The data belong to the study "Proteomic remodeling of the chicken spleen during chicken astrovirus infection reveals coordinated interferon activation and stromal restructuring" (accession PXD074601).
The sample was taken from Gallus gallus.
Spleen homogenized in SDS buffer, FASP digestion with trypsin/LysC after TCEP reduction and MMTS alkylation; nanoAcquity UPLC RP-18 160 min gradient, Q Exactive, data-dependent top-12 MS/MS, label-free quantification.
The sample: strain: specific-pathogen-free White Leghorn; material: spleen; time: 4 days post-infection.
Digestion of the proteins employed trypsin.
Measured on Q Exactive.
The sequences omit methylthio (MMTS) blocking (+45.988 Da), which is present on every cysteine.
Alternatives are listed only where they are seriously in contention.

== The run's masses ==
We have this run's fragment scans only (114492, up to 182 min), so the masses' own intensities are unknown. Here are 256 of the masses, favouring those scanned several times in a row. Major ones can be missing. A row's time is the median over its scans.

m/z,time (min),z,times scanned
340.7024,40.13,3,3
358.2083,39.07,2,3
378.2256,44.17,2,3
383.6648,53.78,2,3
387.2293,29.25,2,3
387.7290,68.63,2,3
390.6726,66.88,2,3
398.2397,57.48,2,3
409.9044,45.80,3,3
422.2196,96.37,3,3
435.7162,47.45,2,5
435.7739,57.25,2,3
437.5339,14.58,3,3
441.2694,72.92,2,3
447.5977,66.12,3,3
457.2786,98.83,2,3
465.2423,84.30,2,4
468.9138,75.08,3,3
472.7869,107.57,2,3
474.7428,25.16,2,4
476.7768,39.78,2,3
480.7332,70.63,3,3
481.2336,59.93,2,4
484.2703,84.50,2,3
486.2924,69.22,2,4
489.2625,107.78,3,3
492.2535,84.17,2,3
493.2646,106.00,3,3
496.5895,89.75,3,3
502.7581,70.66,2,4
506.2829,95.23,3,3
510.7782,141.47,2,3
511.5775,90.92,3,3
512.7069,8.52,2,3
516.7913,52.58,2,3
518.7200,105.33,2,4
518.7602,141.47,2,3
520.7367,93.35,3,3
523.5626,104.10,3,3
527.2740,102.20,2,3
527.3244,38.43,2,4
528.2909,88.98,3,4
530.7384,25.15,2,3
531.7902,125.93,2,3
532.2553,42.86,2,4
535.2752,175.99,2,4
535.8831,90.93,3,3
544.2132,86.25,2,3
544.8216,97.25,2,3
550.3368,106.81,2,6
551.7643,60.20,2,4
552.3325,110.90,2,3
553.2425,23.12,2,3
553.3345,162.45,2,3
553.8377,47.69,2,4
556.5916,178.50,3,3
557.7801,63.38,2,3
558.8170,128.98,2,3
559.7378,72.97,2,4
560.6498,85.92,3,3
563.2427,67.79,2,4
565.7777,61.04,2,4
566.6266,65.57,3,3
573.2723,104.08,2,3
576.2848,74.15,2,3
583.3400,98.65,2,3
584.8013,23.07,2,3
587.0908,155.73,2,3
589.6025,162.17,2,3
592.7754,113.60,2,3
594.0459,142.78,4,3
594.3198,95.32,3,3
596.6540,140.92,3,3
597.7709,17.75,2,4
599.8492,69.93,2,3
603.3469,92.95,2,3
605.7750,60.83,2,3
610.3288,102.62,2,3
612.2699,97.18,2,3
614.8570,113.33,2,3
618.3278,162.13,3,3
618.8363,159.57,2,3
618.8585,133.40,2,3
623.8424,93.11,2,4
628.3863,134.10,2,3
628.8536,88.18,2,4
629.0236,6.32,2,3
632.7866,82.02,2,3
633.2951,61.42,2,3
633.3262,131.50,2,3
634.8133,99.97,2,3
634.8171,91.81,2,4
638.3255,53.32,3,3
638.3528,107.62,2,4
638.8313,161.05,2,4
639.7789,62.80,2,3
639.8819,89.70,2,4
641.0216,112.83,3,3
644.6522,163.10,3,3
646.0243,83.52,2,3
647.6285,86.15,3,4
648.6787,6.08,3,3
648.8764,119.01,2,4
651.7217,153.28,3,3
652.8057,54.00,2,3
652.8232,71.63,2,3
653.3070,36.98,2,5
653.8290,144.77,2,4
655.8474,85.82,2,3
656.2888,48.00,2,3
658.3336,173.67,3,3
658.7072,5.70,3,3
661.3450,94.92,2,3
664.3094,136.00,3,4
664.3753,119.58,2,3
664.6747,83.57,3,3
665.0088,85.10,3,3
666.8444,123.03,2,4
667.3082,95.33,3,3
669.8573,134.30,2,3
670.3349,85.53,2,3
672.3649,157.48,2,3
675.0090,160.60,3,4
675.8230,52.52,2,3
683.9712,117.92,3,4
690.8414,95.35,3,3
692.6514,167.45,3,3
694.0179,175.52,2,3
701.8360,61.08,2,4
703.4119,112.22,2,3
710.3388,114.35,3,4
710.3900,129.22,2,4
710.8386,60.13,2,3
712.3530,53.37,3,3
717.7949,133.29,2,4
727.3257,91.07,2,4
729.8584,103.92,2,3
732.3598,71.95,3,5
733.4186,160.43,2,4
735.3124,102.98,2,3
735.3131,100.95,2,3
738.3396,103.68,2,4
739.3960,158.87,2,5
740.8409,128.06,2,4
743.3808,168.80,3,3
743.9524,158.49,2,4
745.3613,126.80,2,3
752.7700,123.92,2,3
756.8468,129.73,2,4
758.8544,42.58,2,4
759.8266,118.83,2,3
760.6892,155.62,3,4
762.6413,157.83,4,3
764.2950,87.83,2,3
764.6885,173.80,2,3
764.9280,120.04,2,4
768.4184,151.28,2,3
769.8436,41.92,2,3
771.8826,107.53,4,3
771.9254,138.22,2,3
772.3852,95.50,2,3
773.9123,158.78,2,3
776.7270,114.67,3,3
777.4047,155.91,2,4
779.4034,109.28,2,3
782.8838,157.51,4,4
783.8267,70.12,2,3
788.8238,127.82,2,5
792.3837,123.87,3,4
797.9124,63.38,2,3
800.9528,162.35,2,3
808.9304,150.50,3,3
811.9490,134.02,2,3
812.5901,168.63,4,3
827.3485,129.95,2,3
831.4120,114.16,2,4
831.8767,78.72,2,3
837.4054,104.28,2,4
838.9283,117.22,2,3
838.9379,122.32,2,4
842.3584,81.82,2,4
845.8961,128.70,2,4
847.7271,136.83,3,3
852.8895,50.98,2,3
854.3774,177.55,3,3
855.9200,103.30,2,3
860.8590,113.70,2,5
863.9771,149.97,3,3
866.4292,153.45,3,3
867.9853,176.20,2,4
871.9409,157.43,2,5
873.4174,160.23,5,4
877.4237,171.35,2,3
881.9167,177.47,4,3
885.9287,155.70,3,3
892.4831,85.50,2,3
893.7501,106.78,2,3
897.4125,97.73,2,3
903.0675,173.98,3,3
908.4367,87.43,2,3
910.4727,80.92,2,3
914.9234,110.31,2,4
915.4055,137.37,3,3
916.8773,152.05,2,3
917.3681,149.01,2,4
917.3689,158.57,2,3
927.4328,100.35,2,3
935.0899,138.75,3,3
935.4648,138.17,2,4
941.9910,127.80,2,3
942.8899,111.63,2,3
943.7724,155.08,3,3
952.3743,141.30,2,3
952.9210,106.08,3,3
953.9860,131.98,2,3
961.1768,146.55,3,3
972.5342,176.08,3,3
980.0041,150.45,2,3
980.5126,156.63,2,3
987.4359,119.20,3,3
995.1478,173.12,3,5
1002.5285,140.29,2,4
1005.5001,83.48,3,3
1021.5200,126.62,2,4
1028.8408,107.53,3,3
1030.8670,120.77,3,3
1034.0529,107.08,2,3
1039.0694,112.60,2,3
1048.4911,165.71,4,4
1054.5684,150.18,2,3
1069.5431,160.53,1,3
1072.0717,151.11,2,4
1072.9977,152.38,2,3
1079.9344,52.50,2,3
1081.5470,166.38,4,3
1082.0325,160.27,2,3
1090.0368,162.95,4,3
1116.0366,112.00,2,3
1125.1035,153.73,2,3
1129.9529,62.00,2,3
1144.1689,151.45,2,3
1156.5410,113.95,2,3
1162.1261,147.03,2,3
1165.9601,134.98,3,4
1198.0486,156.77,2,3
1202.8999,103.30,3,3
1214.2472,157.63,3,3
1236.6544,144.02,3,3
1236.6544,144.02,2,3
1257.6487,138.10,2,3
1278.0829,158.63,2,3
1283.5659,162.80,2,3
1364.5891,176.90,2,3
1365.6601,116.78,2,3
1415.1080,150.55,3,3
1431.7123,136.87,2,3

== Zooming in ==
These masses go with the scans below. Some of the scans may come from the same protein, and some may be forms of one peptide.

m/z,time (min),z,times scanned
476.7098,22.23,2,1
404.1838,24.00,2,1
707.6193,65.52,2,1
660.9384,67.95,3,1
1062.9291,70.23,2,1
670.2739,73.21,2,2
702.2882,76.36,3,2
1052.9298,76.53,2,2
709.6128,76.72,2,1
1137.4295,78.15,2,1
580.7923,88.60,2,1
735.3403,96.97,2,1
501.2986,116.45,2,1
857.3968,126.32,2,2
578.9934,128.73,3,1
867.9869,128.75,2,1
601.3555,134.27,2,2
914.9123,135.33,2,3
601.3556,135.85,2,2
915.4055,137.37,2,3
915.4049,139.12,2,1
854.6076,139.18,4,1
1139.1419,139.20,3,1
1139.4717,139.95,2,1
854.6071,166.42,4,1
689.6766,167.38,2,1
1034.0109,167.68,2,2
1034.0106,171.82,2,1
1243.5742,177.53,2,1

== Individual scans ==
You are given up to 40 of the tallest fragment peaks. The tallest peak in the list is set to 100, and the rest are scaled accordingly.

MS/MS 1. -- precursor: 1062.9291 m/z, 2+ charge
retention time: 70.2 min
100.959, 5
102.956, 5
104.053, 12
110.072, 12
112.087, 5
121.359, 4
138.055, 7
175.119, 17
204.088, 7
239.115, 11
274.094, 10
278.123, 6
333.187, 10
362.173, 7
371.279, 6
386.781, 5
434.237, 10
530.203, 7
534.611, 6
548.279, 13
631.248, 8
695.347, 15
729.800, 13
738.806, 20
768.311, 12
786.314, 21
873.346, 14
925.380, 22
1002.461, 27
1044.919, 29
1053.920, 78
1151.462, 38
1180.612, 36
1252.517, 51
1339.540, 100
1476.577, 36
Ion assignments:
| m/z | ion |
|---|---|
| 1339.54 | y12 |
| 1053.92 | p-H2O++ |
| 1252.52 | y11 |
| 1151.46 | y10 |
| 1476.58 | y13 |
| 1002.46 | y9 |
| 925.38 | y18++ |
| 786.31 | b9 |
| 738.81 | y13++ |
| 175.12 | y1 |
| 695.35 | y6 |
| 873.35 | b10 |
| 548.28 | y5 |
| 729.80 | y13-H2O++ |
| 104.05 | imm. M |
| 768.31 | b9-H2O |
| 110.07 | imm. H |
| 239.12 | int(TH) |
| 333.19 | y3 |
| 434.24 | y4 |
| 631.25 | b8-H2O |
| 530.20 | b7-H2O |
| 112.09 | imm. R-NH3 |
Potential peptides:
- GSMGGTGTHSTCGSYFNTGTR	almost certain, 99%
Source protein: Alpha-amylase (amy, Q98942)

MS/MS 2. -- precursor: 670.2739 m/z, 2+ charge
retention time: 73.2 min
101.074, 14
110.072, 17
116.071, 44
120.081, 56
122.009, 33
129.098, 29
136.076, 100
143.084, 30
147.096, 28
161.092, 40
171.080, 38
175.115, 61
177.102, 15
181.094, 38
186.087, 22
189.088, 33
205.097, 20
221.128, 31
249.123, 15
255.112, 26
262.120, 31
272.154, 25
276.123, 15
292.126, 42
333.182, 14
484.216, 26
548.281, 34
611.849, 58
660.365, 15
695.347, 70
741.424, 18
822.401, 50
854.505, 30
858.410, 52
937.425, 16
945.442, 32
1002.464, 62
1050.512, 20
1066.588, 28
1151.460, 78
Compared with scan 1, this peptide measures about 785.31 Da lighter. Shared peaks include that scan's y5, y6, y9 and y10.
Ion assignments:
| m/z | ion |
|---|---|
| 136.08 | imm. Y |
| 1151.46 | y10 |
| 695.35 | y6 |
| 1002.46 | y9 |
| 120.08 | imm. F |
| 858.41 | y7 |
| 161.09 | a2 |
| 548.28 | y5 |
| 189.09 | b2 |
| 945.44 | y8 |
| 262.12 | int(FN) |
Potential peptides:
- STCGSYFNTGTR	almost certain, 99%
Source protein: Alpha-amylase (amy, Q98942)

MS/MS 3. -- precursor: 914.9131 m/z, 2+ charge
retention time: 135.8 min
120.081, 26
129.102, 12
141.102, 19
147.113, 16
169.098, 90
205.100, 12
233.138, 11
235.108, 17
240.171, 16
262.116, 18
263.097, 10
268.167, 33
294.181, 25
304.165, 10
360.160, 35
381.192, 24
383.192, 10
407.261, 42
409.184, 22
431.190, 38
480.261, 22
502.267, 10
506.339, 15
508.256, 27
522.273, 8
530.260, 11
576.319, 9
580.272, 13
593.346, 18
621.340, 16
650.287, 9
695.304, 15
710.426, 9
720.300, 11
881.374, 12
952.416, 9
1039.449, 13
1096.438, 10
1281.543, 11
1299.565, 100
Ion assignments:
| m/z | ion |
|---|---|
| 1299.57 | y11 |
| 431.19 | b4 |
| 360.16 | b3 |
| 268.17 | int(PAV) |
| 120.08 | imm. F |
| 235.11 | a2 |
| 147.11 | y1 |
| 695.30 | y6 |
| 580.27 | y5 |
| 1039.45 | y9 |
| 129.10 | y1-H2O |
| 881.37 | y7 |
| 720.30 | int(PYSAWD) |
| 530.26 | b5 |
| 502.27 | a5 |
| 952.42 | y8 |
| 650.29 | y11++ |
Potential peptides:
- DFPAVPYSAWDFNDGK	almost certain, 99%
Source protein: Alpha-amylase (amy, Q98942)

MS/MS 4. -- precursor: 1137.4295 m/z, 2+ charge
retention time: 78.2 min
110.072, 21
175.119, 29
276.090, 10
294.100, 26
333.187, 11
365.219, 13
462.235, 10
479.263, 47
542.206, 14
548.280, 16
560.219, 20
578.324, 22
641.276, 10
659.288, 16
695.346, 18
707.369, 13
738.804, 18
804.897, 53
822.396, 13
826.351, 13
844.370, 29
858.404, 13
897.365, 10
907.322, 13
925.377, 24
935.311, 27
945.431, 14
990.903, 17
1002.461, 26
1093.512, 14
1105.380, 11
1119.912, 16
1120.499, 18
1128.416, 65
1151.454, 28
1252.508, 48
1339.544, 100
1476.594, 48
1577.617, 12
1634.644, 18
Against scan 1, this peptide measures about 149.00 Da heavier. Shared peaks include scan 1's y6, y9, y10, y11, y12, y13, y13++ and y18++. Shifted by that mass: that scan's b9 to 935.31 (b10 here).
Ion assignments:
| m/z | ion |
|---|---|
| 1339.54 | y12 |
| 1128.42 | p-H2O++ |
| 1476.59 | y13 |
| 1252.51 | y11 |
| 175.12 | y1 |
| 1151.45 | y10 |
| 935.31 | b10 |
| 1002.46 | y9 |
| 925.38 | y18++ |
| 110.07 | imm. H |
| 1634.64 | y15 |
| 738.80 | y13++ |
| 695.35 | y6 |
| 990.90 | y19++ |
| 548.28 | y5 |
| 945.43 | y8 |
| 858.40 | y7 |
| 907.32 | a10 |
| 1577.62 | y14 |
| 333.19 | y3 |
| 1105.38 | b12-H2O |
Potential peptides:
- CGSMGGTGTHSTCGSYFNTGTR	almost certain, 99%
Source protein: Alpha-amylase (amy, Q98942)

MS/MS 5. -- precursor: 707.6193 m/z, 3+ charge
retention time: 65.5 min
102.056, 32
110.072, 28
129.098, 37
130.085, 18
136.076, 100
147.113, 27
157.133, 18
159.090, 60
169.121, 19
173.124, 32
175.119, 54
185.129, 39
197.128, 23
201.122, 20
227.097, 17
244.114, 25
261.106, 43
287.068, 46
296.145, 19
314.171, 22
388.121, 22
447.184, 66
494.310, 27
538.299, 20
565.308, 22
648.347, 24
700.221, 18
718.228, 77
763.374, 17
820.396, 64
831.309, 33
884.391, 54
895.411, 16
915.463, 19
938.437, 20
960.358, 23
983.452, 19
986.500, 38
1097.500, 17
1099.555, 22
Ion assignments:
| m/z | ion |
|---|---|
| 136.08 | imm. Y |
| 718.23 | b7 |
| 820.40 | y7-CH4SO |
| 175.12 | y1 |
| 884.39 | y7 |
| 287.07 | b2 |
| 831.31 | b8 |
| 102.06 | imm. E |
| 110.07 | imm. H |
| 648.35 | y5-CH4SO |
| 960.36 | b9 |
| 565.31 | y4 |
| 983.45 | y8-CH4SO |
| 700.22 | b7-H2O |
| 1097.50 | y9-CH4SO |
| 763.37 | y6-CH4SO |
Potential peptides:
- CHTASGDIENYGDM[+15.9949]YQVR	highly likely, 90%
Source protein: Alpha-amylase (amy, Q98942)

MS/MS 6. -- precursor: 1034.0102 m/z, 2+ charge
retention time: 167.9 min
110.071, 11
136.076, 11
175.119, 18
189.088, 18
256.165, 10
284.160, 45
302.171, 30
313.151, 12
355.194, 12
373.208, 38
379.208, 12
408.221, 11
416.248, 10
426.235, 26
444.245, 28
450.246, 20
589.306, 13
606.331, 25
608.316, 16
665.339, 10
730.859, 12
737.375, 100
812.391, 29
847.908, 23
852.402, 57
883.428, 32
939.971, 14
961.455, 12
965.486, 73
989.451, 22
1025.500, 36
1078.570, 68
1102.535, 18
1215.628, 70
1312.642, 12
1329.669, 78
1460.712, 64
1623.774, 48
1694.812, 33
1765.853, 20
Ion assignments:
| m/z | ion |
|---|---|
| 737.38 | y7 |
| 1329.67 | y12 |
| 965.49 | y9 |
| 1215.63 | b11 |
| 1078.57 | y10 |
| 1460.71 | y13 |
| 1623.77 | y14 |
| 284.16 | b3-H2O |
| 373.21 | b4 |
| 1025.50 | p-NH3++ |
| 1694.81 | y15 |
| 883.43 | y16++ |
| 302.17 | b3 |
| 812.39 | y14++ |
| 444.25 | b5 |
| 426.24 | b5-H2O |
| 606.33 | y6 |
| 847.91 | y15++ |
| 989.45 | b9 |
| 1765.85 | y16 |
| 450.25 | y4 |
| 189.09 | b2 |
| 175.12 | y1 |
| 1102.54 | b10 |
| 608.32 | b11++ |
| 939.97 | y17++ |
| 730.86 | y13++ |
| 379.21 | y3 |
| 1312.64 | b12-H2O |
| 961.46 | a9 |
| 355.19 | b4-H2O |
| 110.07 | imm. H |
| 136.08 | imm. Y |
| 416.25 | a5 |
| 665.34 | y12++ |
| 256.17 | int(IAA) |
Potential peptides:
- STIAAYMNHLIDMGVAGFR	almost certain, 99%
Source protein: Alpha-amylase (amy, Q98942)

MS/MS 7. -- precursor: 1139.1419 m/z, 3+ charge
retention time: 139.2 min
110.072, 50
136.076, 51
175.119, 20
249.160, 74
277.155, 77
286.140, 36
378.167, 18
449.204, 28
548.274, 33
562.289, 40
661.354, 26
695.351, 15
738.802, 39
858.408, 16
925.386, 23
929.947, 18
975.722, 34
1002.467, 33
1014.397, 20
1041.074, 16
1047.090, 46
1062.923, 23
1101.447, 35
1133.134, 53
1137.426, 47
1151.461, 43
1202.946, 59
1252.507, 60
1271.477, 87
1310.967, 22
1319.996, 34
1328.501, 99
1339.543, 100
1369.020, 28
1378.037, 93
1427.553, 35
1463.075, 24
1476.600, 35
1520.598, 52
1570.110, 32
Compared with scan 4, this peptide measures about 1141.56 Da heavier. The peaks in common include scan 4's y7, y9, y10, y11, y12, y13, y13++ and y18++.
Ion assignments:
| m/z | ion |
|---|---|
| 1339.54 | y12 |
| 1328.50 | y25++ |
| 1378.04 | y26++ |
| 1271.48 | y24++ |
| 277.16 | b2 |
| 249.16 | a2 |
| 1252.51 | y11 |
| 1202.95 | y23++ |
| 1133.13 | p-H2O+++ |
| 1520.60 | y29++ |
| 136.08 | imm. Y |
| 110.07 | imm. H |
| 1137.43 | y22++ |
| 1047.09 | y30+++ |
| 1151.46 | y10 |
| 562.29 | b5 |
| 738.80 | y13++ |
| 286.14 | int(VDA) |
| 1101.45 | y31+++ |
| 1427.55 | y27++ |
| 1476.60 | y13 |
| 1320.00 | y25-NH3++ |
| 548.27 | y5 |
| 1002.47 | y9 |
| 449.20 | int(YVDA) |
| 1369.02 | y26-H2O++ |
| 661.35 | b6 |
| 1463.08 | y28++ |
| 925.39 | y18++ |
| 1062.92 | y21++ |
| 175.12 | y1 |
| 378.17 | int(YVD) |
| 858.41 | y7 |
| 695.35 | y6 |
Potential peptides:
- IYVDAVVNHMCGSMGGTGTHSTCGSYFNTGTR	almost certain, 99%
Source protein: Alpha-amylase (amy, Q98942)

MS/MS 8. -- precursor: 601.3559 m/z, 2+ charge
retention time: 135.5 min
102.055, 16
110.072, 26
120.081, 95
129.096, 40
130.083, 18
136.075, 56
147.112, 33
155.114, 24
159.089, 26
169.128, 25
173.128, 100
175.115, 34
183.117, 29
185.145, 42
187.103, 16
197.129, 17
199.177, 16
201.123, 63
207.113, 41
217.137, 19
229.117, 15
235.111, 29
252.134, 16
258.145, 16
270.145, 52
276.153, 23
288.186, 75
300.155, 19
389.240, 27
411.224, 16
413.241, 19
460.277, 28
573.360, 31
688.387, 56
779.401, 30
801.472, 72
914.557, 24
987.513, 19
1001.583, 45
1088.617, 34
Ion assignments:
| m/z | ion |
|---|---|
| 173.13 | a2 |
| 801.47 | y7 |
| 201.12 | b2 |
| 688.39 | y6 |
| 270.15 | b3-H2O |
| 1001.58 | y9 |
| 1088.62 | y10 |
| 147.11 | y1 |
| 573.36 | y5 |
| 460.28 | y4 |
| 389.24 | y3 |
| 914.56 | y8 |
| 276.15 | y2 |
| 300.16 | int(DLA) |
| 413.24 | int(LDLA) |
| 102.06 | imm. E |
| 258.15 | y2-H2O |
| 229.12 | int(LD) |
Potential peptides:
- LSSLLDLALEK	almost certain, 99%
Source protein: Alpha-amylase (amy, Q98942)

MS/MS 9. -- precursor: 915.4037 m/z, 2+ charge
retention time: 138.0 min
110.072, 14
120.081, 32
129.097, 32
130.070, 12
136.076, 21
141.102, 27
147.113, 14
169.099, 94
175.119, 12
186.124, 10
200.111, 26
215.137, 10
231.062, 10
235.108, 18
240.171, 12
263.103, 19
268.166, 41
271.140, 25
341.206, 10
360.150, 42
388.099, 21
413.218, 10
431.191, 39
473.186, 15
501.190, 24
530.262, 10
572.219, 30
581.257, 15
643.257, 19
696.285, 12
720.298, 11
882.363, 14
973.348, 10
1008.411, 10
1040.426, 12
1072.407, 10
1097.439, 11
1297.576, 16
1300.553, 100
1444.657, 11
Relative to scan 3, this peptide measures about 0.98 Da heavier. Shared peaks include scan 3's b4, b5 and y1. Shifted by that mass: that scan's y5 to 581.26, y6 to 696.29, y7 to 882.36, y9 to 1040.43, y11 to 1300.55.
Ion assignments:
| m/z | ion |
|---|---|
| 1300.55 | y11 |
| 268.17 | int(PAV) |
| 431.19 | b4 |
| 120.08 | imm. F |
| 136.08 | imm. Y |
| 263.10 | b2 |
| 235.11 | a2 |
| 581.26 | y5 |
| 882.36 | y7 |
| 147.11 | y1 |
| 1040.43 | y9 |
| 696.29 | y6 |
| 720.30 | int(PYSAWD) |
| 186.12 | y2-H2O |
| 530.26 | b5 |
Potential peptides:
- DFPAVPYSAWDFN[+0.9840]DGK	highly likely, 95%
Source protein: Alpha-amylase (amy, Q98942)

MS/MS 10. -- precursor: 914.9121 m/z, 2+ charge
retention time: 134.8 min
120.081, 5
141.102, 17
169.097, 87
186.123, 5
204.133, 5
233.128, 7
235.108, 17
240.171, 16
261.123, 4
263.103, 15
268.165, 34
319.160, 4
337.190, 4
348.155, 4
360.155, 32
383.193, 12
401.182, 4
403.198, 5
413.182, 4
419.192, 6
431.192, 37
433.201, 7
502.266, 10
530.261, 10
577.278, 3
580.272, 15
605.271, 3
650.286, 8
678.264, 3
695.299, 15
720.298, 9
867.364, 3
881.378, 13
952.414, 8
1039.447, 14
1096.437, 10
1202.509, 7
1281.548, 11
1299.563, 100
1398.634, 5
Same precursor as scan 3. The peaks in common include scan 3's b5, y5, y6, y7, y8, y9, y11 and y11++.
Ion assignments:
| m/z | ion |
|---|---|
| 1299.56 | y11 |
| 169.10 | int(PA) |
| 431.19 | b4 |
| 268.17 | int(PAV) |
| 360.16 | b3 |
| 235.11 | a2 |
| 141.10 | int(PA-CO) |
| 580.27 | y5 |
| 263.10 | b2 |
| 695.30 | y6 |
| 1039.45 | y9 |
| 881.38 | y7 |
| 1281.55 | y11-H2O |
| 502.27 | a5 |
| 530.26 | b5 |
| 720.30 | int(PYSAWD) |
| 650.29 | y11++ |
| 952.41 | y8 |
| 433.20 | y4 |
| 233.13 | int(PY-CO) |
| 1202.51 | y10 |
| 419.19 | int(PYSA) |
| 204.13 | y2 |
| 403.20 | a4 |
| 186.12 | y2-H2O |
| 120.08 | imm. F |
| 1398.63 | y12 |
| 348.16 | int(PYS) |
| 261.12 | int(PY) |
| 413.18 | b4-H2O |
| 319.16 | y3 |
| 605.27 | int(PYSAW) |
Potential peptides:
- DFPAVPYSAWDFNDGK	almost certain, 99%
Source protein: Alpha-amylase (amy, Q98942)

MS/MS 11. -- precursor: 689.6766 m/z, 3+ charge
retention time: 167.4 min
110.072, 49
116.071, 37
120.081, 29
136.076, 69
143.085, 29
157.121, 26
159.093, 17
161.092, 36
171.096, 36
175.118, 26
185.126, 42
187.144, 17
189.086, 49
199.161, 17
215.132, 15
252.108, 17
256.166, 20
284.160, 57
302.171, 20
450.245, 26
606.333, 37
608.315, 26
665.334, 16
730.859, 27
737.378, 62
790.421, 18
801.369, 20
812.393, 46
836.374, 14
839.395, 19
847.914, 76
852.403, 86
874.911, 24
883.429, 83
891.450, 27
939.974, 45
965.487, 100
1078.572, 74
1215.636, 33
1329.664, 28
Same neutral mass as scan 6, in a different charge state. The peaks in common include scan 6's y10, y12, y12++, y13++, y14++, y15++, y16++ and y17++.
Ion assignments:
| m/z | ion |
|---|---|
| 965.49 | y9 |
| 852.40 | b8 |
| 883.43 | y16++ |
| 847.91 | y15++ |
| 1078.57 | y10 |
| 136.08 | imm. Y |
| 737.38 | y7 |
| 284.16 | b3-H2O |
| 189.09 | b2 |
| 110.07 | imm. H |
| 812.39 | y14++ |
| 939.97 | y17++ |
| 606.33 | y6 |
| 161.09 | a2 |
| 1215.64 | b11 |
| 120.08 | imm. F |
| 1329.66 | y12 |
| 730.86 | y13++ |
| 175.12 | y1 |
| 608.32 | b11++ |
| 450.25 | y4 |
| 874.91 | y16-NH3++ |
| 256.17 | int(IAA) |
| 302.17 | b3 |
| 839.40 | y15-NH3++ |
| 252.11 | int(NH) |
| 665.33 | y12++ |
Potential peptides:
- STIAAYMNHLIDMGVAGFR	almost certain, 99%
Source protein: Alpha-amylase (amy, Q98942)

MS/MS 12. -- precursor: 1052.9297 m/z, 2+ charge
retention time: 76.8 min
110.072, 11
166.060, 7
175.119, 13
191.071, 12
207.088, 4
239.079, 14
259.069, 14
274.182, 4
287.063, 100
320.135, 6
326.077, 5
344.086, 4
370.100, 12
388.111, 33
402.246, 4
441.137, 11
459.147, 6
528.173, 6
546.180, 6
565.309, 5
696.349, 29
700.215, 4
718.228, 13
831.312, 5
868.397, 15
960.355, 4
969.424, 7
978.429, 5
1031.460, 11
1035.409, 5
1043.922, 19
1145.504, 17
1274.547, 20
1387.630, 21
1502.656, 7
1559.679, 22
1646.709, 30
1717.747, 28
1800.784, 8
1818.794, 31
Against scan 5, this peptide measures about 15.99 Da lighter. The peaks in common include that scan's b2, b7, b8, b9, y1 and y4. Shifted by that mass: scan 5's y7 to 868.40.
Ion assignments:
| m/z | ion |
|---|---|
| 287.06 | b2 |
| 388.11 | b3 |
| 1818.79 | y16 |
| 1646.71 | y14 |
| 696.35 | y5 |
| 1717.75 | y15 |
| 1559.68 | y13 |
| 1387.63 | y11 |
| 1274.55 | y10 |
| 1043.92 | p-H2O++ |
| 1145.50 | y9 |
| 868.40 | y7 |
| 259.07 | a2 |
| 718.23 | b7 |
| 175.12 | y1 |
| 370.10 | b3-H2O |
| 110.07 | imm. H |
| 1031.46 | y8 |
| 441.14 | b4-H2O |
| 1800.78 | y16-H2O |
| 1502.66 | y12 |
| 969.42 | y17-H2O++ |
| 459.15 | b4 |
| 528.17 | b5-H2O |
| 546.18 | b5 |
| 978.43 | y17++ |
| 831.31 | b8 |
| 565.31 | y4 |
| 960.36 | b9 |
| 700.22 | b7-H2O |
| 402.25 | y3 |
Potential peptides:
- CHTASGDIENYGDMYQVR	almost certain, 99%
Source protein: Alpha-amylase (amy, Q98942)

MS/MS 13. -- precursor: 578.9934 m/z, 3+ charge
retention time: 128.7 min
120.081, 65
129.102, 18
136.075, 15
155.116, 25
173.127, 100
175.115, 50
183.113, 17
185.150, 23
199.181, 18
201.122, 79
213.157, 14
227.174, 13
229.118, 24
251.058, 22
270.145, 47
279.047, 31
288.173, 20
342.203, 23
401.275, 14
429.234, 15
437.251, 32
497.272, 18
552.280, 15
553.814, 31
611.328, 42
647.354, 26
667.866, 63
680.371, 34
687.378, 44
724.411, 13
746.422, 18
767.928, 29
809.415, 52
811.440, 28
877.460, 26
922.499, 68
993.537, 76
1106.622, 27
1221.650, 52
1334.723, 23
Relative to scan 8, this peptide measures about 533.26 Da heavier. Shared peaks include that scan's b2. Moved by the same mass: that scan's y1 to 680.37 (y5 here), y2 to 809.42 (y6 here), y3 to 922.50 (y7 here), y4 to 993.54 (y8 here), y5 to 1106.62 (y9 here).
Ion assignments:
| m/z | ion |
|---|---|
| 173.13 | a2 |
| 201.12 | b2 |
| 993.54 | y8 |
| 922.50 | y7 |
| 667.87 | y11++ |
| 809.42 | y6 |
| 1221.65 | y10 |
| 270.15 | b3-H2O |
| 611.33 | y10++ |
| 680.37 | y5 |
| 437.25 | y3 |
| 553.81 | y9++ |
| 767.93 | y13++ |
| 811.44 | y14++ |
| 1106.62 | y9 |
| 229.12 | int(LD) |
| 1334.72 | y11 |
| 342.20 | int(LLD) |
| 497.27 | y8++ |
| 199.18 | int(LL-CO) |
| 183.11 | b2-H2O |
| 136.08 | imm. Y |
| 429.23 | int(SLLD) |
| 552.28 | y4 |
| 227.17 | int(LL) |
| 724.41 | y12++ |
Potential peptides:
- LSSLLDLALEKDYVR	almost certain, 99%
Source protein: Alpha-amylase (amy, Q98942)

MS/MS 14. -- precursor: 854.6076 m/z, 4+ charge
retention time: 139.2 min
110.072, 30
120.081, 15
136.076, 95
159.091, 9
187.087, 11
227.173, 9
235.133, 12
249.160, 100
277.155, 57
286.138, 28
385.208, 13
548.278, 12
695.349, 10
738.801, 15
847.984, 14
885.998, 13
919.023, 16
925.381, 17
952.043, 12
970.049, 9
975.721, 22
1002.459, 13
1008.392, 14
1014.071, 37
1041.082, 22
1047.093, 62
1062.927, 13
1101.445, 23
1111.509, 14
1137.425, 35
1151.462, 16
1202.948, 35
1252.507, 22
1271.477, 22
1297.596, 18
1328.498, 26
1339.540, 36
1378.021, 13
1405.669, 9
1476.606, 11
Same neutral mass as scan 7, at another charge and at about the same time. Recurring here: that scan's y21++, y22++, y23++, y24++, y25++, y26++, y30+++ and y31+++.
Ion assignments:
| m/z | ion |
|---|---|
| 249.16 | a2 |
| 136.08 | imm. Y |
| 1047.09 | y30+++ |
| 277.16 | b2 |
| 1014.07 | y29+++ |
| 1339.54 | y12 |
| 1202.95 | y23++ |
| 1137.43 | y22++ |
| 110.07 | imm. H |
| 286.14 | int(VDA) |
| 1328.50 | y25++ |
| 1101.45 | y31+++ |
| 975.72 | y28+++ |
| 1252.51 | y11 |
| 1271.48 | y24++ |
| 925.38 | y18++ |
| 1151.46 | y10 |
| 919.02 | y26+++ |
| 738.80 | y13++ |
| 120.08 | imm. F |
| 847.98 | y24+++ |
| 1062.93 | y21++ |
| 385.21 | int(VDAV) |
| 1002.46 | y9 |
| 1378.02 | y26++ |
| 886.00 | y25+++ |
| 548.28 | y5 |
| 952.04 | y27+++ |
| 1476.61 | y13 |
| 695.35 | y6 |
Potential peptides:
- IYVDAVVNHMCGSMGGTGTHSTCGSYFNTGTR	almost certain, 99%
Source protein: Alpha-amylase (amy, Q98942)

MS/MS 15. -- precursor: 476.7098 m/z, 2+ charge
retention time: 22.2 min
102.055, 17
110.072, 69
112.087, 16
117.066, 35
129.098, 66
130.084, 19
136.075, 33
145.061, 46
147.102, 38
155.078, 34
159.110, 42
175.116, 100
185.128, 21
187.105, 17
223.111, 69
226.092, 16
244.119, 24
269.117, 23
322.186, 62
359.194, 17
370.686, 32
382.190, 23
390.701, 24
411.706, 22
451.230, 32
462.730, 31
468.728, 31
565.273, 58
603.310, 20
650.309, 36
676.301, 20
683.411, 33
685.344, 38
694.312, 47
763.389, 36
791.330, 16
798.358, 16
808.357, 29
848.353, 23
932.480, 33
Ion assignments:
| m/z | ion |
|---|---|
| 175.12 | y1 |
| 322.19 | y2 |
| 565.27 | y4 |
| 694.31 | y5 |
| 145.06 | b2 |
| 117.07 | a2 |
| 451.23 | y3 |
| 808.36 | y6 |
| 848.35 | y7-NH3 |
| 676.30 | y5-H2O |
| 102.06 | imm. E |
| 791.33 | y6-NH3 |
| 112.09 | imm. R-NH3 |
Potential peptides:
- SGNENEFR	almost certain, 99%
Source protein: Alpha-amylase (amy, Q98942)

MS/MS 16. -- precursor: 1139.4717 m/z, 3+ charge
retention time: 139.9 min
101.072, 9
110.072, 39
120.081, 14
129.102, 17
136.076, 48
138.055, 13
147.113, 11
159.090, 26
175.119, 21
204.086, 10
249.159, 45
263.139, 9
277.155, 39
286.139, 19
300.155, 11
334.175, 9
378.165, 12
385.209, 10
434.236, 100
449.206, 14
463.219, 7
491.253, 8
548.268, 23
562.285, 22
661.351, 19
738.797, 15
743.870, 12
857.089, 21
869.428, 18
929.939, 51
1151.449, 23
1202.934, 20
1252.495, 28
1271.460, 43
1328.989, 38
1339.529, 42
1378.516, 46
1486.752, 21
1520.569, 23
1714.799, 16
Compared with scan 7, this peptide measures about 0.99 Da heavier. Shared peaks include scan 7's y1, y5, y10, y11, y12, y13++, y23++ and y24++. Moved by the same mass, divided by the ion's charge: that scan's y25++ to 1328.99, y26++ to 1378.52.
Ion assignments:
| m/z | ion |
|---|---|
| 434.24 | y4 |
| 136.08 | imm. Y |
| 1378.52 | y26++ |
| 249.16 | a2 |
| 1271.46 | y24++ |
| 1339.53 | y12 |
| 277.16 | b2 |
| 110.07 | imm. H |
| 1328.99 | y25++ |
| 1252.50 | y11 |
| 1151.45 | y10 |
| 548.27 | y5 |
| 562.29 | b5 |
| 175.12 | y1 |
| 1202.93 | y23++ |
| 286.14 | int(VDA) |
| 661.35 | b6 |
| 738.80 | y13++ |
| 120.08 | imm. F |
| 378.17 | int(YVD) |
| 263.14 | int(YV) |
| 491.25 | b4 |
Potential peptides:
- IYVDAVVN[+0.9840]HMCGSMGGTGTHSTCGSYFNTGTR	highly likely, 85%
- something unlisted	less likely, 15%
Source protein: Alpha-amylase (amy, Q98942)

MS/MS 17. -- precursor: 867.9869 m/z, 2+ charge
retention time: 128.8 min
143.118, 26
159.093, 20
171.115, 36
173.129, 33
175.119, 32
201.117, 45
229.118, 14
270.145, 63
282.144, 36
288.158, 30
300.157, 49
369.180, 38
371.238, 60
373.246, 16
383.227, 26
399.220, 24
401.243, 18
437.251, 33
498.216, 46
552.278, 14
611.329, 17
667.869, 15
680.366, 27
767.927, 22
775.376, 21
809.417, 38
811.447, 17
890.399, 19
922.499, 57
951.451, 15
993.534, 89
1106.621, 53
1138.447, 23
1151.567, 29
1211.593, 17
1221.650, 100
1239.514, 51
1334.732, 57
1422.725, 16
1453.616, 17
Same neutral mass as scan 13, at another charge and at about the same time. The peaks in common include that scan's y8, y9, y10, y10++, y11, y11++, y13++ and y14++.
Ion assignments:
| m/z | ion |
|---|---|
| 1221.65 | y10 |
| 993.53 | y8 |
| 270.15 | b3-H2O |
| 1334.73 | y11 |
| 922.50 | y7 |
| 1106.62 | y9 |
| 300.16 | int(DLA) |
| 809.42 | y6 |
| 173.13 | a2 |
| 437.25 | y3 |
| 175.12 | y1 |
| 288.16 | b3 |
| 680.37 | y5 |
| 383.23 | b4-H2O |
| 767.93 | y13++ |
| 401.24 | b4 |
| 611.33 | y10++ |
| 811.45 | y14++ |
| 373.25 | a4 |
| 667.87 | y11++ |
| 229.12 | int(LD) |
| 552.28 | y4 |
Potential peptides:
- LSSLLDLALEKDYVR	almost certain, 99%
Source protein: Alpha-amylase (amy, Q98942)
Looks chimeric with: AVLDVTCVDSMADPVR [z=2] - b2 171.12, y3 371.24, y7 775.38, y8 890.40, y11 1239.51, y13 1453.62

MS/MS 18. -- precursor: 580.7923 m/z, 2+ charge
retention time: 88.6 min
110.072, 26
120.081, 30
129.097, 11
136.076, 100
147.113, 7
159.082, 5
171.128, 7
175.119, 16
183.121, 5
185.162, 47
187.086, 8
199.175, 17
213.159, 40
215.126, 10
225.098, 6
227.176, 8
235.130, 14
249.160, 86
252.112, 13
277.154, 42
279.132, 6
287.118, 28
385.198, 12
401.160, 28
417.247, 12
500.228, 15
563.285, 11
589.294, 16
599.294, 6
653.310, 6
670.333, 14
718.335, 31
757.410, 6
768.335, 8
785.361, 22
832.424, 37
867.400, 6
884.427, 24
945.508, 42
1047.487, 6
Ion assignments:
| m/z | ion |
|---|---|
| 136.08 | imm. Y |
| 249.16 | a2 |
| 277.15 | b2 |
| 287.12 | y2 |
| 401.16 | y3 |
| 110.07 | imm. H |
| 884.43 | y8 |
| 785.36 | y7 |
| 500.23 | y4 |
| 670.33 | y6 |
| 768.34 | y7-NH3 |
| 867.40 | y8-NH3 |
| 1047.49 | y9 |
| 653.31 | y6-NH3 |
| 599.29 | y5 |
Potential peptides:
- IYVDAVVNHM	almost certain, 99%
Source protein: Alpha-amylase (amy, Q98942)

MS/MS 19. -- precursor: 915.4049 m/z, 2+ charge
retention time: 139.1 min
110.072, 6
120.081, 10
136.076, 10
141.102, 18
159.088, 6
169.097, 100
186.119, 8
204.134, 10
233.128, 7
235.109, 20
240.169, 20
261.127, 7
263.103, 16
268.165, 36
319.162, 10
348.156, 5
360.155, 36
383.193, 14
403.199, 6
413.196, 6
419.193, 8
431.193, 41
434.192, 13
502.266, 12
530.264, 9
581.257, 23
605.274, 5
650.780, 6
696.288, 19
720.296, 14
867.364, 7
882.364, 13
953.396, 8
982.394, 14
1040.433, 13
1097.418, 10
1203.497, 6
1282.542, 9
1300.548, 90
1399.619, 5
The same precursor as scan 9. The peaks in common include scan 9's b2, b4, b5, y5, y6, y7, y9 and y11.
Ion assignments:
| m/z | ion |
|---|---|
| 169.10 | int(PA) |
| 1300.55 | y11 |
| 431.19 | b4 |
| 268.17 | int(PAV) |
| 360.16 | b3 |
| 581.26 | y5 |
| 235.11 | a2 |
| 696.29 | y6 |
| 141.10 | int(PA-CO) |
| 263.10 | b2 |
| 720.30 | int(PYSAWD) |
| 434.19 | y4 |
| 882.36 | y7 |
| 1040.43 | y9 |
| 502.27 | a5 |
| 136.08 | imm. Y |
| 319.16 | y3 |
| 204.13 | y2 |
| 120.08 | imm. F |
| 1282.54 | y11-H2O |
| 530.26 | b5 |
| 419.19 | int(PYSA) |
| 953.40 | y8 |
| 650.78 | y11++ |
| 403.20 | a4 |
| 1203.50 | y10 |
| 348.16 | int(PYS) |
| 605.27 | int(PYSAW) |
| 1399.62 | y12 |
Potential peptides:
- DFPAVPYSAWDFN[+0.9840]DGK	almost certain, 99%
Source protein: Alpha-amylase (amy, Q98942)

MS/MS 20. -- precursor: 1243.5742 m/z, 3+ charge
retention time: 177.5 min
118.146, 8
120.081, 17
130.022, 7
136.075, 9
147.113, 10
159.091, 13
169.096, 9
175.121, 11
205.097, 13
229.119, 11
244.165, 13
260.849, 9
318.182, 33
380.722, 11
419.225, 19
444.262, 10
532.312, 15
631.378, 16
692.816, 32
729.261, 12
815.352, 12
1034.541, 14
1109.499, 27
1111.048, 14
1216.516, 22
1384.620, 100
Ion assignments:
| m/z | ion |
|---|---|
| 1384.62 | y13 |
| 318.18 | b3 |
| 692.82 | y13++ |
| 419.23 | y4 |
| 120.08 | imm. F |
| 631.38 | y6 |
| 532.31 | y5 |
| 205.10 | b2 |
| 159.09 | imm. W |
| 147.11 | y1 |
| 136.08 | imm. Y |
| 169.10 | int(PA) |
Potential peptides:
- GFIVFNNDDWYMNVNLQTGLPAGTYCDVISGQK at M+3	about even, 40%
- GFIVFNNDDWYMN[+0.9840]VNLQTGLPAGTYCDVISGQK at M+2	less likely, 10%
- GFIVFNNDDWYMNVN[+0.9840]LQTGLPAGTYCDVISGQK at M+2	less likely, 10%
- GFIVFNN[+0.9840]DDWYMNVNLQTGLPAGTYCDVISGQK at M+2	less likely, 10%
- something unlisted	less likely, 30%
Source protein: a variant or close relative of Alpha-amylase (amy, Q98942), if the peptide is right

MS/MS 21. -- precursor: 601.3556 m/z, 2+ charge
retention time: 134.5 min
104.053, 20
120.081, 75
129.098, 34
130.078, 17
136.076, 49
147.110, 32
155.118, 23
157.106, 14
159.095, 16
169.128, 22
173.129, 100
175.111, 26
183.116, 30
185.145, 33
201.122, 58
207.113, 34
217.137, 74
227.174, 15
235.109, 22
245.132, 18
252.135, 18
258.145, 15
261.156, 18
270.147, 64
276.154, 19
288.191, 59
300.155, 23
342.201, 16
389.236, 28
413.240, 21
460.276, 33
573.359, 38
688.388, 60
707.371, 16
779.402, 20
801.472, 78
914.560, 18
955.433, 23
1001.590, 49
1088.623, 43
Same precursor as scan 8. Shared peaks include that scan's y3, y4, y5, y6, y7, y8, y9 and y10.
Ion assignments:
| m/z | ion |
|---|---|
| 173.13 | a2 |
| 801.47 | y7 |
| 270.15 | b3-H2O |
| 688.39 | y6 |
| 201.12 | b2 |
| 1001.59 | y9 |
| 1088.62 | y10 |
| 573.36 | y5 |
| 460.28 | y4 |
| 183.12 | b2-H2O |
| 389.24 | y3 |
| 300.16 | int(DLA) |
| 413.24 | int(LDLA) |
| 276.15 | y2 |
| 914.56 | y8 |
| 342.20 | int(LLD) |
| 258.15 | y2-H2O |
| 227.17 | int(LL) |
Potential peptides:
- LSSLLDLALEK	almost certain, 99%
Source protein: Alpha-amylase (amy, Q98942)

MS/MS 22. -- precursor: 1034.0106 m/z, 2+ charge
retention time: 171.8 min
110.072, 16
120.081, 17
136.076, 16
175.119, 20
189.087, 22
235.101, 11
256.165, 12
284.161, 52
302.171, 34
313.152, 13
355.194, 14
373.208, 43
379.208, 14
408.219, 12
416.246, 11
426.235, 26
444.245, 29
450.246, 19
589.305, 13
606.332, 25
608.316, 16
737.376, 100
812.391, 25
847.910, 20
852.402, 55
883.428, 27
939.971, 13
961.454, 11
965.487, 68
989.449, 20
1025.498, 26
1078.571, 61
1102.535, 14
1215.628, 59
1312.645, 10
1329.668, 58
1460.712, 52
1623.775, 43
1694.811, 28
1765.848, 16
The same precursor as scan 6, but 4 min later. The peaks in common include that scan's y13, y14, y14++, y15, y15++, y16, y16++ and y17++.
Ion assignments:
| m/z | ion |
|---|---|
| 737.38 | y7 |
| 965.49 | y9 |
| 1078.57 | y10 |
| 1215.63 | b11 |
| 1329.67 | y12 |
| 284.16 | b3-H2O |
| 1460.71 | y13 |
| 373.21 | b4 |
| 1623.78 | y14 |
| 302.17 | b3 |
| 444.25 | b5 |
| 1694.81 | y15 |
| 883.43 | y16++ |
| 426.24 | b5-H2O |
| 1025.50 | p-NH3++ |
| 606.33 | y6 |
| 812.39 | y14++ |
| 189.09 | b2 |
| 175.12 | y1 |
| 989.45 | b9 |
| 847.91 | y15++ |
| 450.25 | y4 |
| 120.08 | imm. F |
| 608.32 | b11++ |
| 110.07 | imm. H |
| 136.08 | imm. Y |
| 1765.85 | y16 |
| 355.19 | b4-H2O |
| 379.21 | y3 |
| 1102.54 | b10 |
| 939.97 | y17++ |
| 256.17 | int(IAA) |
| 961.45 | a9 |
| 1312.65 | b12-H2O |
Potential peptides:
- STIAAYMNHLIDMGVAGFR	almost certain, 99%
Source protein: Alpha-amylase (amy, Q98942)

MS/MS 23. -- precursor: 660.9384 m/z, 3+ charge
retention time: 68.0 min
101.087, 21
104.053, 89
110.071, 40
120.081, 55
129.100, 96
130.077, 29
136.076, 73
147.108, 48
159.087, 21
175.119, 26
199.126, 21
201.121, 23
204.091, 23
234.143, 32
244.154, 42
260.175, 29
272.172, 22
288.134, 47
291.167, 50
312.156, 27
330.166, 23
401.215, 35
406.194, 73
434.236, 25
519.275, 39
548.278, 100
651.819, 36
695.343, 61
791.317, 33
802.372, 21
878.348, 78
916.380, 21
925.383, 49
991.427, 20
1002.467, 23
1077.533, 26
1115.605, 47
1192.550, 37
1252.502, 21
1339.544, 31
Compared with scan 1, the neutral mass is about 144.05 Da lighter. Recurring here: scan 1's y1, y4, y5, y6, y9, y11, y12 and y18++.
Ion assignments:
| m/z | ion |
|---|---|
| 548.28 | y5 |
| 104.05 | imm. M |
| 136.08 | imm. Y |
| 695.34 | y6 |
| 120.08 | imm. F |
| 925.38 | y18++ |
| 110.07 | imm. H |
| 1339.54 | y12 |
| 175.12 | y1 |
| 434.24 | y4 |
| 1002.47 | y9 |
| 916.38 | y18-H2O++ |
| 1252.50 | y11 |
Potential peptides:
- MGGTGTHSTCGSYFNTGTR	highly likely, 90%
Source protein: Alpha-amylase (amy, Q98942)

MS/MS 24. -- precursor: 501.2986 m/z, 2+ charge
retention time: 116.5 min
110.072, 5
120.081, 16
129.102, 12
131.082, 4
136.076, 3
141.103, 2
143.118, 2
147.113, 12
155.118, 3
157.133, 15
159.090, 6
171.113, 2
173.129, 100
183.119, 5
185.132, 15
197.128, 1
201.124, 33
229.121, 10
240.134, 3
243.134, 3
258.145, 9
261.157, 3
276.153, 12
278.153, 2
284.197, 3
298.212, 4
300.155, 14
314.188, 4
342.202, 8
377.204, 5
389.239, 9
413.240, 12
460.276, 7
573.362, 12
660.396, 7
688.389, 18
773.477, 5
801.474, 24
Against scan 21, this peptide measures about 200.11 Da lighter. The peaks in common include that scan's y2, y3, y4, y5, y6 and y7.
Ion assignments:
| m/z | ion |
|---|---|
| 173.13 | a2 |
| 201.12 | b2 |
| 801.47 | y7 |
| 688.39 | y6 |
| 300.16 | int(DLA) |
| 276.15 | y2 |
| 147.11 | y1 |
| 573.36 | y5 |
| 413.24 | int(LDLA) |
| 129.10 | y1-H2O |
| 389.24 | y3 |
| 258.15 | y2-H2O |
| 342.20 | int(LLD) |
| 460.28 | y4 |
| 298.21 | int(LAL) |
| 243.13 | int(LE) |
Potential peptides:
- SLLDLALEK	almost certain, 99%
Source protein: Alpha-amylase (amy, Q98942)

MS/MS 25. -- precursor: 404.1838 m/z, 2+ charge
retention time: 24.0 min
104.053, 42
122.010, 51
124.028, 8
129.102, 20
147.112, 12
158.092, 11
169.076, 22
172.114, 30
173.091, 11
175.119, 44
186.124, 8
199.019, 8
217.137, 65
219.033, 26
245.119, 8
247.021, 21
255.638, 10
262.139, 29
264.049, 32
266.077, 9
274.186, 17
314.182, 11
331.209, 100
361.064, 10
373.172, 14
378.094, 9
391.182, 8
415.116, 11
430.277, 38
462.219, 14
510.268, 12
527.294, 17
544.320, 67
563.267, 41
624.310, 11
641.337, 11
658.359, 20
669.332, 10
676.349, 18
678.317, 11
Ion assignments:
| m/z | ion |
|---|---|
| 331.21 | y3 |
| 544.32 | y5 |
| 122.01 | a1 |
| 175.12 | y1 |
| 430.28 | y4 |
| 264.05 | b2 |
| 247.02 | b2-NH3 |
| 658.36 | y6 |
| 274.19 | y2 |
| 527.29 | y5-NH3 |
| 641.34 | y6-NH3 |
| 158.09 | y1-NH3 |
| 314.18 | y3-NH3 |
| 361.06 | b3-NH3 |
| 378.09 | b3 |
Potential peptides:
- CNNVGVR	almost certain, 99%
Source protein: Alpha-amylase (amy, Q98942)

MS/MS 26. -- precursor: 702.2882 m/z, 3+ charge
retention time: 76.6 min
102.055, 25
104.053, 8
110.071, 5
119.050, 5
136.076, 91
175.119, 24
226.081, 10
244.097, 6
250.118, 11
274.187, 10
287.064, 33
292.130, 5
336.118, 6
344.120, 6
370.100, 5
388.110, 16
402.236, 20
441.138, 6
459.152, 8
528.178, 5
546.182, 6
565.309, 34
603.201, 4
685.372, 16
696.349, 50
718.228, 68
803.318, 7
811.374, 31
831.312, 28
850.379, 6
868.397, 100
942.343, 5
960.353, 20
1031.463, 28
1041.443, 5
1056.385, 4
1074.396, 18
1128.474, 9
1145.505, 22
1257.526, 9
Same neutral mass as scan 12, in a different charge state and at about the same time. Shared peaks include that scan's b8, b9, y1, y4, y5, y7, y8 and y9.
Ion assignments:
| m/z | ion |
|---|---|
| 868.40 | y7 |
| 136.08 | imm. Y |
| 718.23 | b7 |
| 696.35 | y5 |
| 565.31 | y4 |
| 287.06 | b2 |
| 811.37 | y6 |
| 831.31 | b8 |
| 1031.46 | y8 |
| 102.06 | imm. E |
| 175.12 | y1 |
| 1145.51 | y9 |
| 960.35 | b9 |
| 1074.40 | b10 |
| 388.11 | b3 |
| 274.19 | y2 |
| 1128.47 | y9-NH3 |
| 1257.53 | y10-NH3 |
| 459.15 | b4 |
| 104.05 | imm. M |
| 803.32 | a8 |
| 441.14 | b4-H2O |
| 546.18 | b5 |
| 336.12 | int(YGD) |
| 110.07 | imm. H |
| 292.13 | int(YQ) |
| 370.10 | b3-H2O |
| 942.34 | b9-H2O |
| 1056.39 | b10-H2O |
| 603.20 | b6 |
Potential peptides:
- CHTASGDIENYGDMYQVR	almost certain, 99%
Source protein: Alpha-amylase (amy, Q98942)

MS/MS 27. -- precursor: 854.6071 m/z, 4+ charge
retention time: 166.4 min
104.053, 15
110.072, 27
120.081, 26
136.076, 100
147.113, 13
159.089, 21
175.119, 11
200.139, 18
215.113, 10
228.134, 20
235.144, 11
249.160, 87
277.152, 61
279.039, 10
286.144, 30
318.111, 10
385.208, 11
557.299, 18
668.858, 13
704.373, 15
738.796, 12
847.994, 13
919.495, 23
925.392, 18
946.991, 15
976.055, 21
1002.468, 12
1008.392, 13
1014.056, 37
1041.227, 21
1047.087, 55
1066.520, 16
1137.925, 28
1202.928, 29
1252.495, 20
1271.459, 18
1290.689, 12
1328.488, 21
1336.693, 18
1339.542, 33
The same precursor as scan 14, but 27 min later. The peaks in common include scan 14's y13++, y18++, y23++, y24++, y24+++, y25++, y29+++ and y30+++.
Ion assignments:
| m/z | ion |
|---|---|
| 136.08 | imm. Y |
| 249.16 | a2 |
| 277.15 | b2 |
| 1047.09 | y30+++ |
| 1014.06 | y29+++ |
| 1339.54 | y12 |
| 1202.93 | y23++ |
| 110.07 | imm. H |
| 120.08 | imm. F |
| 1328.49 | y25++ |
| 1252.50 | y11 |
| 1271.46 | y24++ |
| 925.39 | y18++ |
| 104.05 | imm. M |
| 847.99 | y24+++ |
| 738.80 | y13++ |
| 1002.47 | y9 |
| 175.12 | y1 |
| 385.21 | int(VDAV) |
Potential peptides:
- IYVDAVVNHMCGSMGGTGTHSTCGSYFNTGTR	highly likely, 90%
Source protein: Alpha-amylase (amy, Q98942)

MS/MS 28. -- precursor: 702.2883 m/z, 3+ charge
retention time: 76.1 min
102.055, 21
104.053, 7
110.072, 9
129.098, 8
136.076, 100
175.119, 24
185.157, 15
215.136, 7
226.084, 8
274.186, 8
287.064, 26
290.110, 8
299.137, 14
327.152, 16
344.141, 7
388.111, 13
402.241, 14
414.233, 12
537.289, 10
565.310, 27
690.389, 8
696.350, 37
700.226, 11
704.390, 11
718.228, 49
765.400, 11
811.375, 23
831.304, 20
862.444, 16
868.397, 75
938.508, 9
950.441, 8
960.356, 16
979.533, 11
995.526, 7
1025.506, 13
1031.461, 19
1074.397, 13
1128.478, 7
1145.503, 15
The same precursor as scan 26. The peaks in common include that scan's y1, y2, y4, y5, y6, y7, y8 and y9.
Ion assignments:
| m/z | ion |
|---|---|
| 136.08 | imm. Y |
| 868.40 | y7 |
| 718.23 | b7 |
| 696.35 | y5 |
| 565.31 | y4 |
| 287.06 | b2 |
| 175.12 | y1 |
| 811.38 | y6 |
| 102.06 | imm. E |
| 831.30 | b8 |
| 1031.46 | y8 |
| 960.36 | b9 |
| 1145.50 | y9 |
| 402.24 | y3 |
| 1074.40 | b10 |
| 388.11 | b3 |
| 110.07 | imm. H |
| 274.19 | y2 |
| 1128.48 | y9-NH3 |
| 104.05 | imm. M |
Potential peptides:
- CHTASGDIENYGDMYQVR	almost certain, 99%
Source protein: Alpha-amylase (amy, Q98942)

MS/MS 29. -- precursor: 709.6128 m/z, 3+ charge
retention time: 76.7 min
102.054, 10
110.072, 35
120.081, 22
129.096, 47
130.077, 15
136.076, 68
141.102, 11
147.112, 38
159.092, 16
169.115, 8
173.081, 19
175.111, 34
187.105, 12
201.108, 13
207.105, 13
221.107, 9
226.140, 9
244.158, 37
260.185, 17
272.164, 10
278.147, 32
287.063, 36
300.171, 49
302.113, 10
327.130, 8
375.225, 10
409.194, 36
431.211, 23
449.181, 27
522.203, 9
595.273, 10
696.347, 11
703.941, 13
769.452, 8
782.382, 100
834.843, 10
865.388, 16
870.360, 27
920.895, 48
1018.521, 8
Ion assignments: no assignments
Potential peptides: none found

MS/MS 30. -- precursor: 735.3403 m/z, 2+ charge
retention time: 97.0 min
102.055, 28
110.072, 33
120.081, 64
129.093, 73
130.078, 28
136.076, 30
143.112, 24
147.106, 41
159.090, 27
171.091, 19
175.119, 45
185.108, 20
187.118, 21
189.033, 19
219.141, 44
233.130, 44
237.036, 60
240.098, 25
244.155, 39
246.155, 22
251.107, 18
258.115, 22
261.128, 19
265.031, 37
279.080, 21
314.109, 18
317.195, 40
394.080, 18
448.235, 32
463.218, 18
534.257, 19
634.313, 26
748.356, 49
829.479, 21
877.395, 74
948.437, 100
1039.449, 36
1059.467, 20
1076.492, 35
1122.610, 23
Ion assignments:
| m/z | ion |
|---|---|
| 120.08 | imm. F |
| 1039.45 | y9 |
| 136.08 | imm. Y |
| 159.09 | imm. W |
Potential peptides:
- AVPYSAWDFNDGK	about even, 60%
- something unlisted	about even, 40%
Source protein: Alpha-amylase (amy, Q98942), if the peptide is right

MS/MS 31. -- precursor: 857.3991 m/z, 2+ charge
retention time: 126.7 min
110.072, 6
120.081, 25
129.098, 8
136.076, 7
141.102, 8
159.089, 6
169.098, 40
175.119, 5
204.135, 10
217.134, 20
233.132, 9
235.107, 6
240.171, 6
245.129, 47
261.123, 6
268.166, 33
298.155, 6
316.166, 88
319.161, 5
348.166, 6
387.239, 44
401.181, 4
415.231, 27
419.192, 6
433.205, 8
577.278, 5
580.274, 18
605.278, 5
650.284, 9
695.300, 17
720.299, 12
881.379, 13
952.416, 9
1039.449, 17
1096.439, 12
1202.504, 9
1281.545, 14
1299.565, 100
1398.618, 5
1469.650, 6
Compared with scan 10, this peptide measures about 115.03 Da lighter. The peaks in common include scan 10's y5, y6, y7, y8, y9, y10, y11 and y11++. Shifted by that mass: that scan's b3 to 245.13 (b2 here), b4 to 316.17 (b3 here), b5 to 415.23 (b4 here).
Ion assignments:
| m/z | ion |
|---|---|
| 1299.57 | y11 |
| 316.17 | b3 |
| 245.13 | b2 |
| 387.24 | a4 |
| 169.10 | int(PA) |
| 268.17 | int(PAV) |
| 415.23 | b4 |
| 120.08 | imm. F |
| 217.13 | a2 |
| 580.27 | y5 |
| 695.30 | y6 |
| 1039.45 | y9 |
| 1281.55 | y11-H2O |
| 881.38 | y7 |
| 720.30 | int(PYSAWD) |
| 204.14 | y2 |
| 952.42 | y8 |
| 650.28 | y11++ |
| 1202.50 | y10 |
| 141.10 | int(PA-CO) |
| 433.21 | y4 |
| 136.08 | imm. Y |
| 298.16 | b3-H2O |
| 261.12 | int(PY) |
| 419.19 | int(PYSA) |
| 319.16 | y3 |
Potential peptides:
- FPAVPYSAWDFNDGK	almost certain, 99%
Source protein: Alpha-amylase (amy, Q98942)

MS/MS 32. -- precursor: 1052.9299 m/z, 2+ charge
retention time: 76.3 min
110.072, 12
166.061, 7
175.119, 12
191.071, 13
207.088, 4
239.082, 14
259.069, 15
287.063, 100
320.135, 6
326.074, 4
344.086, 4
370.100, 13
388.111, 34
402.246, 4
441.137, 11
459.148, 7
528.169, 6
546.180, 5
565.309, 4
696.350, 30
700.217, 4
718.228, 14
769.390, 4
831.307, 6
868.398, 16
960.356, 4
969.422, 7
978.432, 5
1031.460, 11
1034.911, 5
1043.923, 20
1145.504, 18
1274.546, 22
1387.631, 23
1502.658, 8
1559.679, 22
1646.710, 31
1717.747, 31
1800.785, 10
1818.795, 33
Same precursor as scan 12. Recurring here: scan 12's y10, y11, y12, y13, y14, y15, y16 and y17++.
Ion assignments:
| m/z | ion |
|---|---|
| 287.06 | b2 |
| 388.11 | b3 |
| 1818.80 | y16 |
| 1717.75 | y15 |
| 1646.71 | y14 |
| 696.35 | y5 |
| 1387.63 | y11 |
| 1559.68 | y13 |
| 1274.55 | y10 |
| 1043.92 | p-H2O++ |
| 1145.50 | y9 |
| 868.40 | y7 |
| 259.07 | a2 |
| 718.23 | b7 |
| 370.10 | b3-H2O |
| 175.12 | y1 |
| 110.07 | imm. H |
| 1031.46 | y8 |
| 441.14 | b4-H2O |
| 1800.79 | y16-H2O |
| 1502.66 | y12 |
| 459.15 | b4 |
| 969.42 | y17-H2O++ |
| 831.31 | b8 |
| 528.17 | b5-H2O |
| 546.18 | b5 |
| 978.43 | y17++ |
| 402.25 | y3 |
| 960.36 | b9 |
| 565.31 | y4 |
| 700.22 | b7-H2O |
Potential peptides:
- CHTASGDIENYGDMYQVR	almost certain, 99%
Source protein: Alpha-amylase (amy, Q98942)

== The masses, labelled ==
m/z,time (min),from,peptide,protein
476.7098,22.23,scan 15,SGNENEFR,amy
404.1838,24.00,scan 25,CNNVGVR,amy
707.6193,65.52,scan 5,CHTASGDIENYGDM[+15.9949]YQVR,amy
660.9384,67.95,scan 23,MGGTGTHSTCGSYFNTGTR,amy
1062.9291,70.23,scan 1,GSMGGTGTHSTCGSYFNTGTR,amy
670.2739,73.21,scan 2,STCGSYFNTGTR,amy
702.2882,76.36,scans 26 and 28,CHTASGDIENYGDMYQVR,amy
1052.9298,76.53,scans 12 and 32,CHTASGDIENYGDMYQVR,amy
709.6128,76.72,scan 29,unknown,-
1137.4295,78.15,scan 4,CGSMGGTGTHSTCGSYFNTGTR,amy
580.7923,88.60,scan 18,IYVDAVVNHM,amy
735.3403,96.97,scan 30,AVPYSAWDFNDGK (uncertain),"amy, if the peptide is right"
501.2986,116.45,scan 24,SLLDLALEK,amy
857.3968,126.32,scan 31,FPAVPYSAWDFNDGK,amy
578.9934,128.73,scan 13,LSSLLDLALEKDYVR,amy
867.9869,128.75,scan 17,LSSLLDLALEKDYVR,amy
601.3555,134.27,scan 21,LSSLLDLALEK,amy
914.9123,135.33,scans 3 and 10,DFPAVPYSAWDFNDGK,amy
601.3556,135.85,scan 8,LSSLLDLALEK,amy
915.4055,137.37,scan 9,DFPAVPYSAWDFN[+0.9840]DGK,amy
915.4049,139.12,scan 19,DFPAVPYSAWDFN[+0.9840]DGK,amy
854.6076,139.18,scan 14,IYVDAVVNHMCGSMGGTGTHSTCGSYFNTGTR,amy
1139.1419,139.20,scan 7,IYVDAVVNHMCGSMGGTGTHSTCGSYFNTGTR,amy
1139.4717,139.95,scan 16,IYVDAVVN[+0.9840]HMCGSMGGTGTHSTCGSYFNTGTR,amy
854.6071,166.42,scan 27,IYVDAVVNHMCGSMGGTGTHSTCGSYFNTGTR,amy
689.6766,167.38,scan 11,STIAAYMNHLIDMGVAGFR,amy
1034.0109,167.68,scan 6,STIAAYMNHLIDMGVAGFR,amy
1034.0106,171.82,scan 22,STIAAYMNHLIDMGVAGFR,amy
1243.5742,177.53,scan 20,GFIVFNNDDWYMNVNLQTGLPAGTYCDVISGQK at M+3 (only a guess),"a variant or close relative of amy, if the peptide is right"

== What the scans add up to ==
- Scans 1, 2, 3, 4, 5, 6, 7, 8, 9, 10, 11, 12, 13, 14, 15, 16, 17, 18, 19, 21, 22, 23, 24, 25, 26, 27, 28, 31 and 32: 15 peptides of Alpha-amylase (amy, Q98942). These scans cover residues 88-95, 101-173 and 177-210 of its 512 residues. Scans 20 and 30 may belong here too.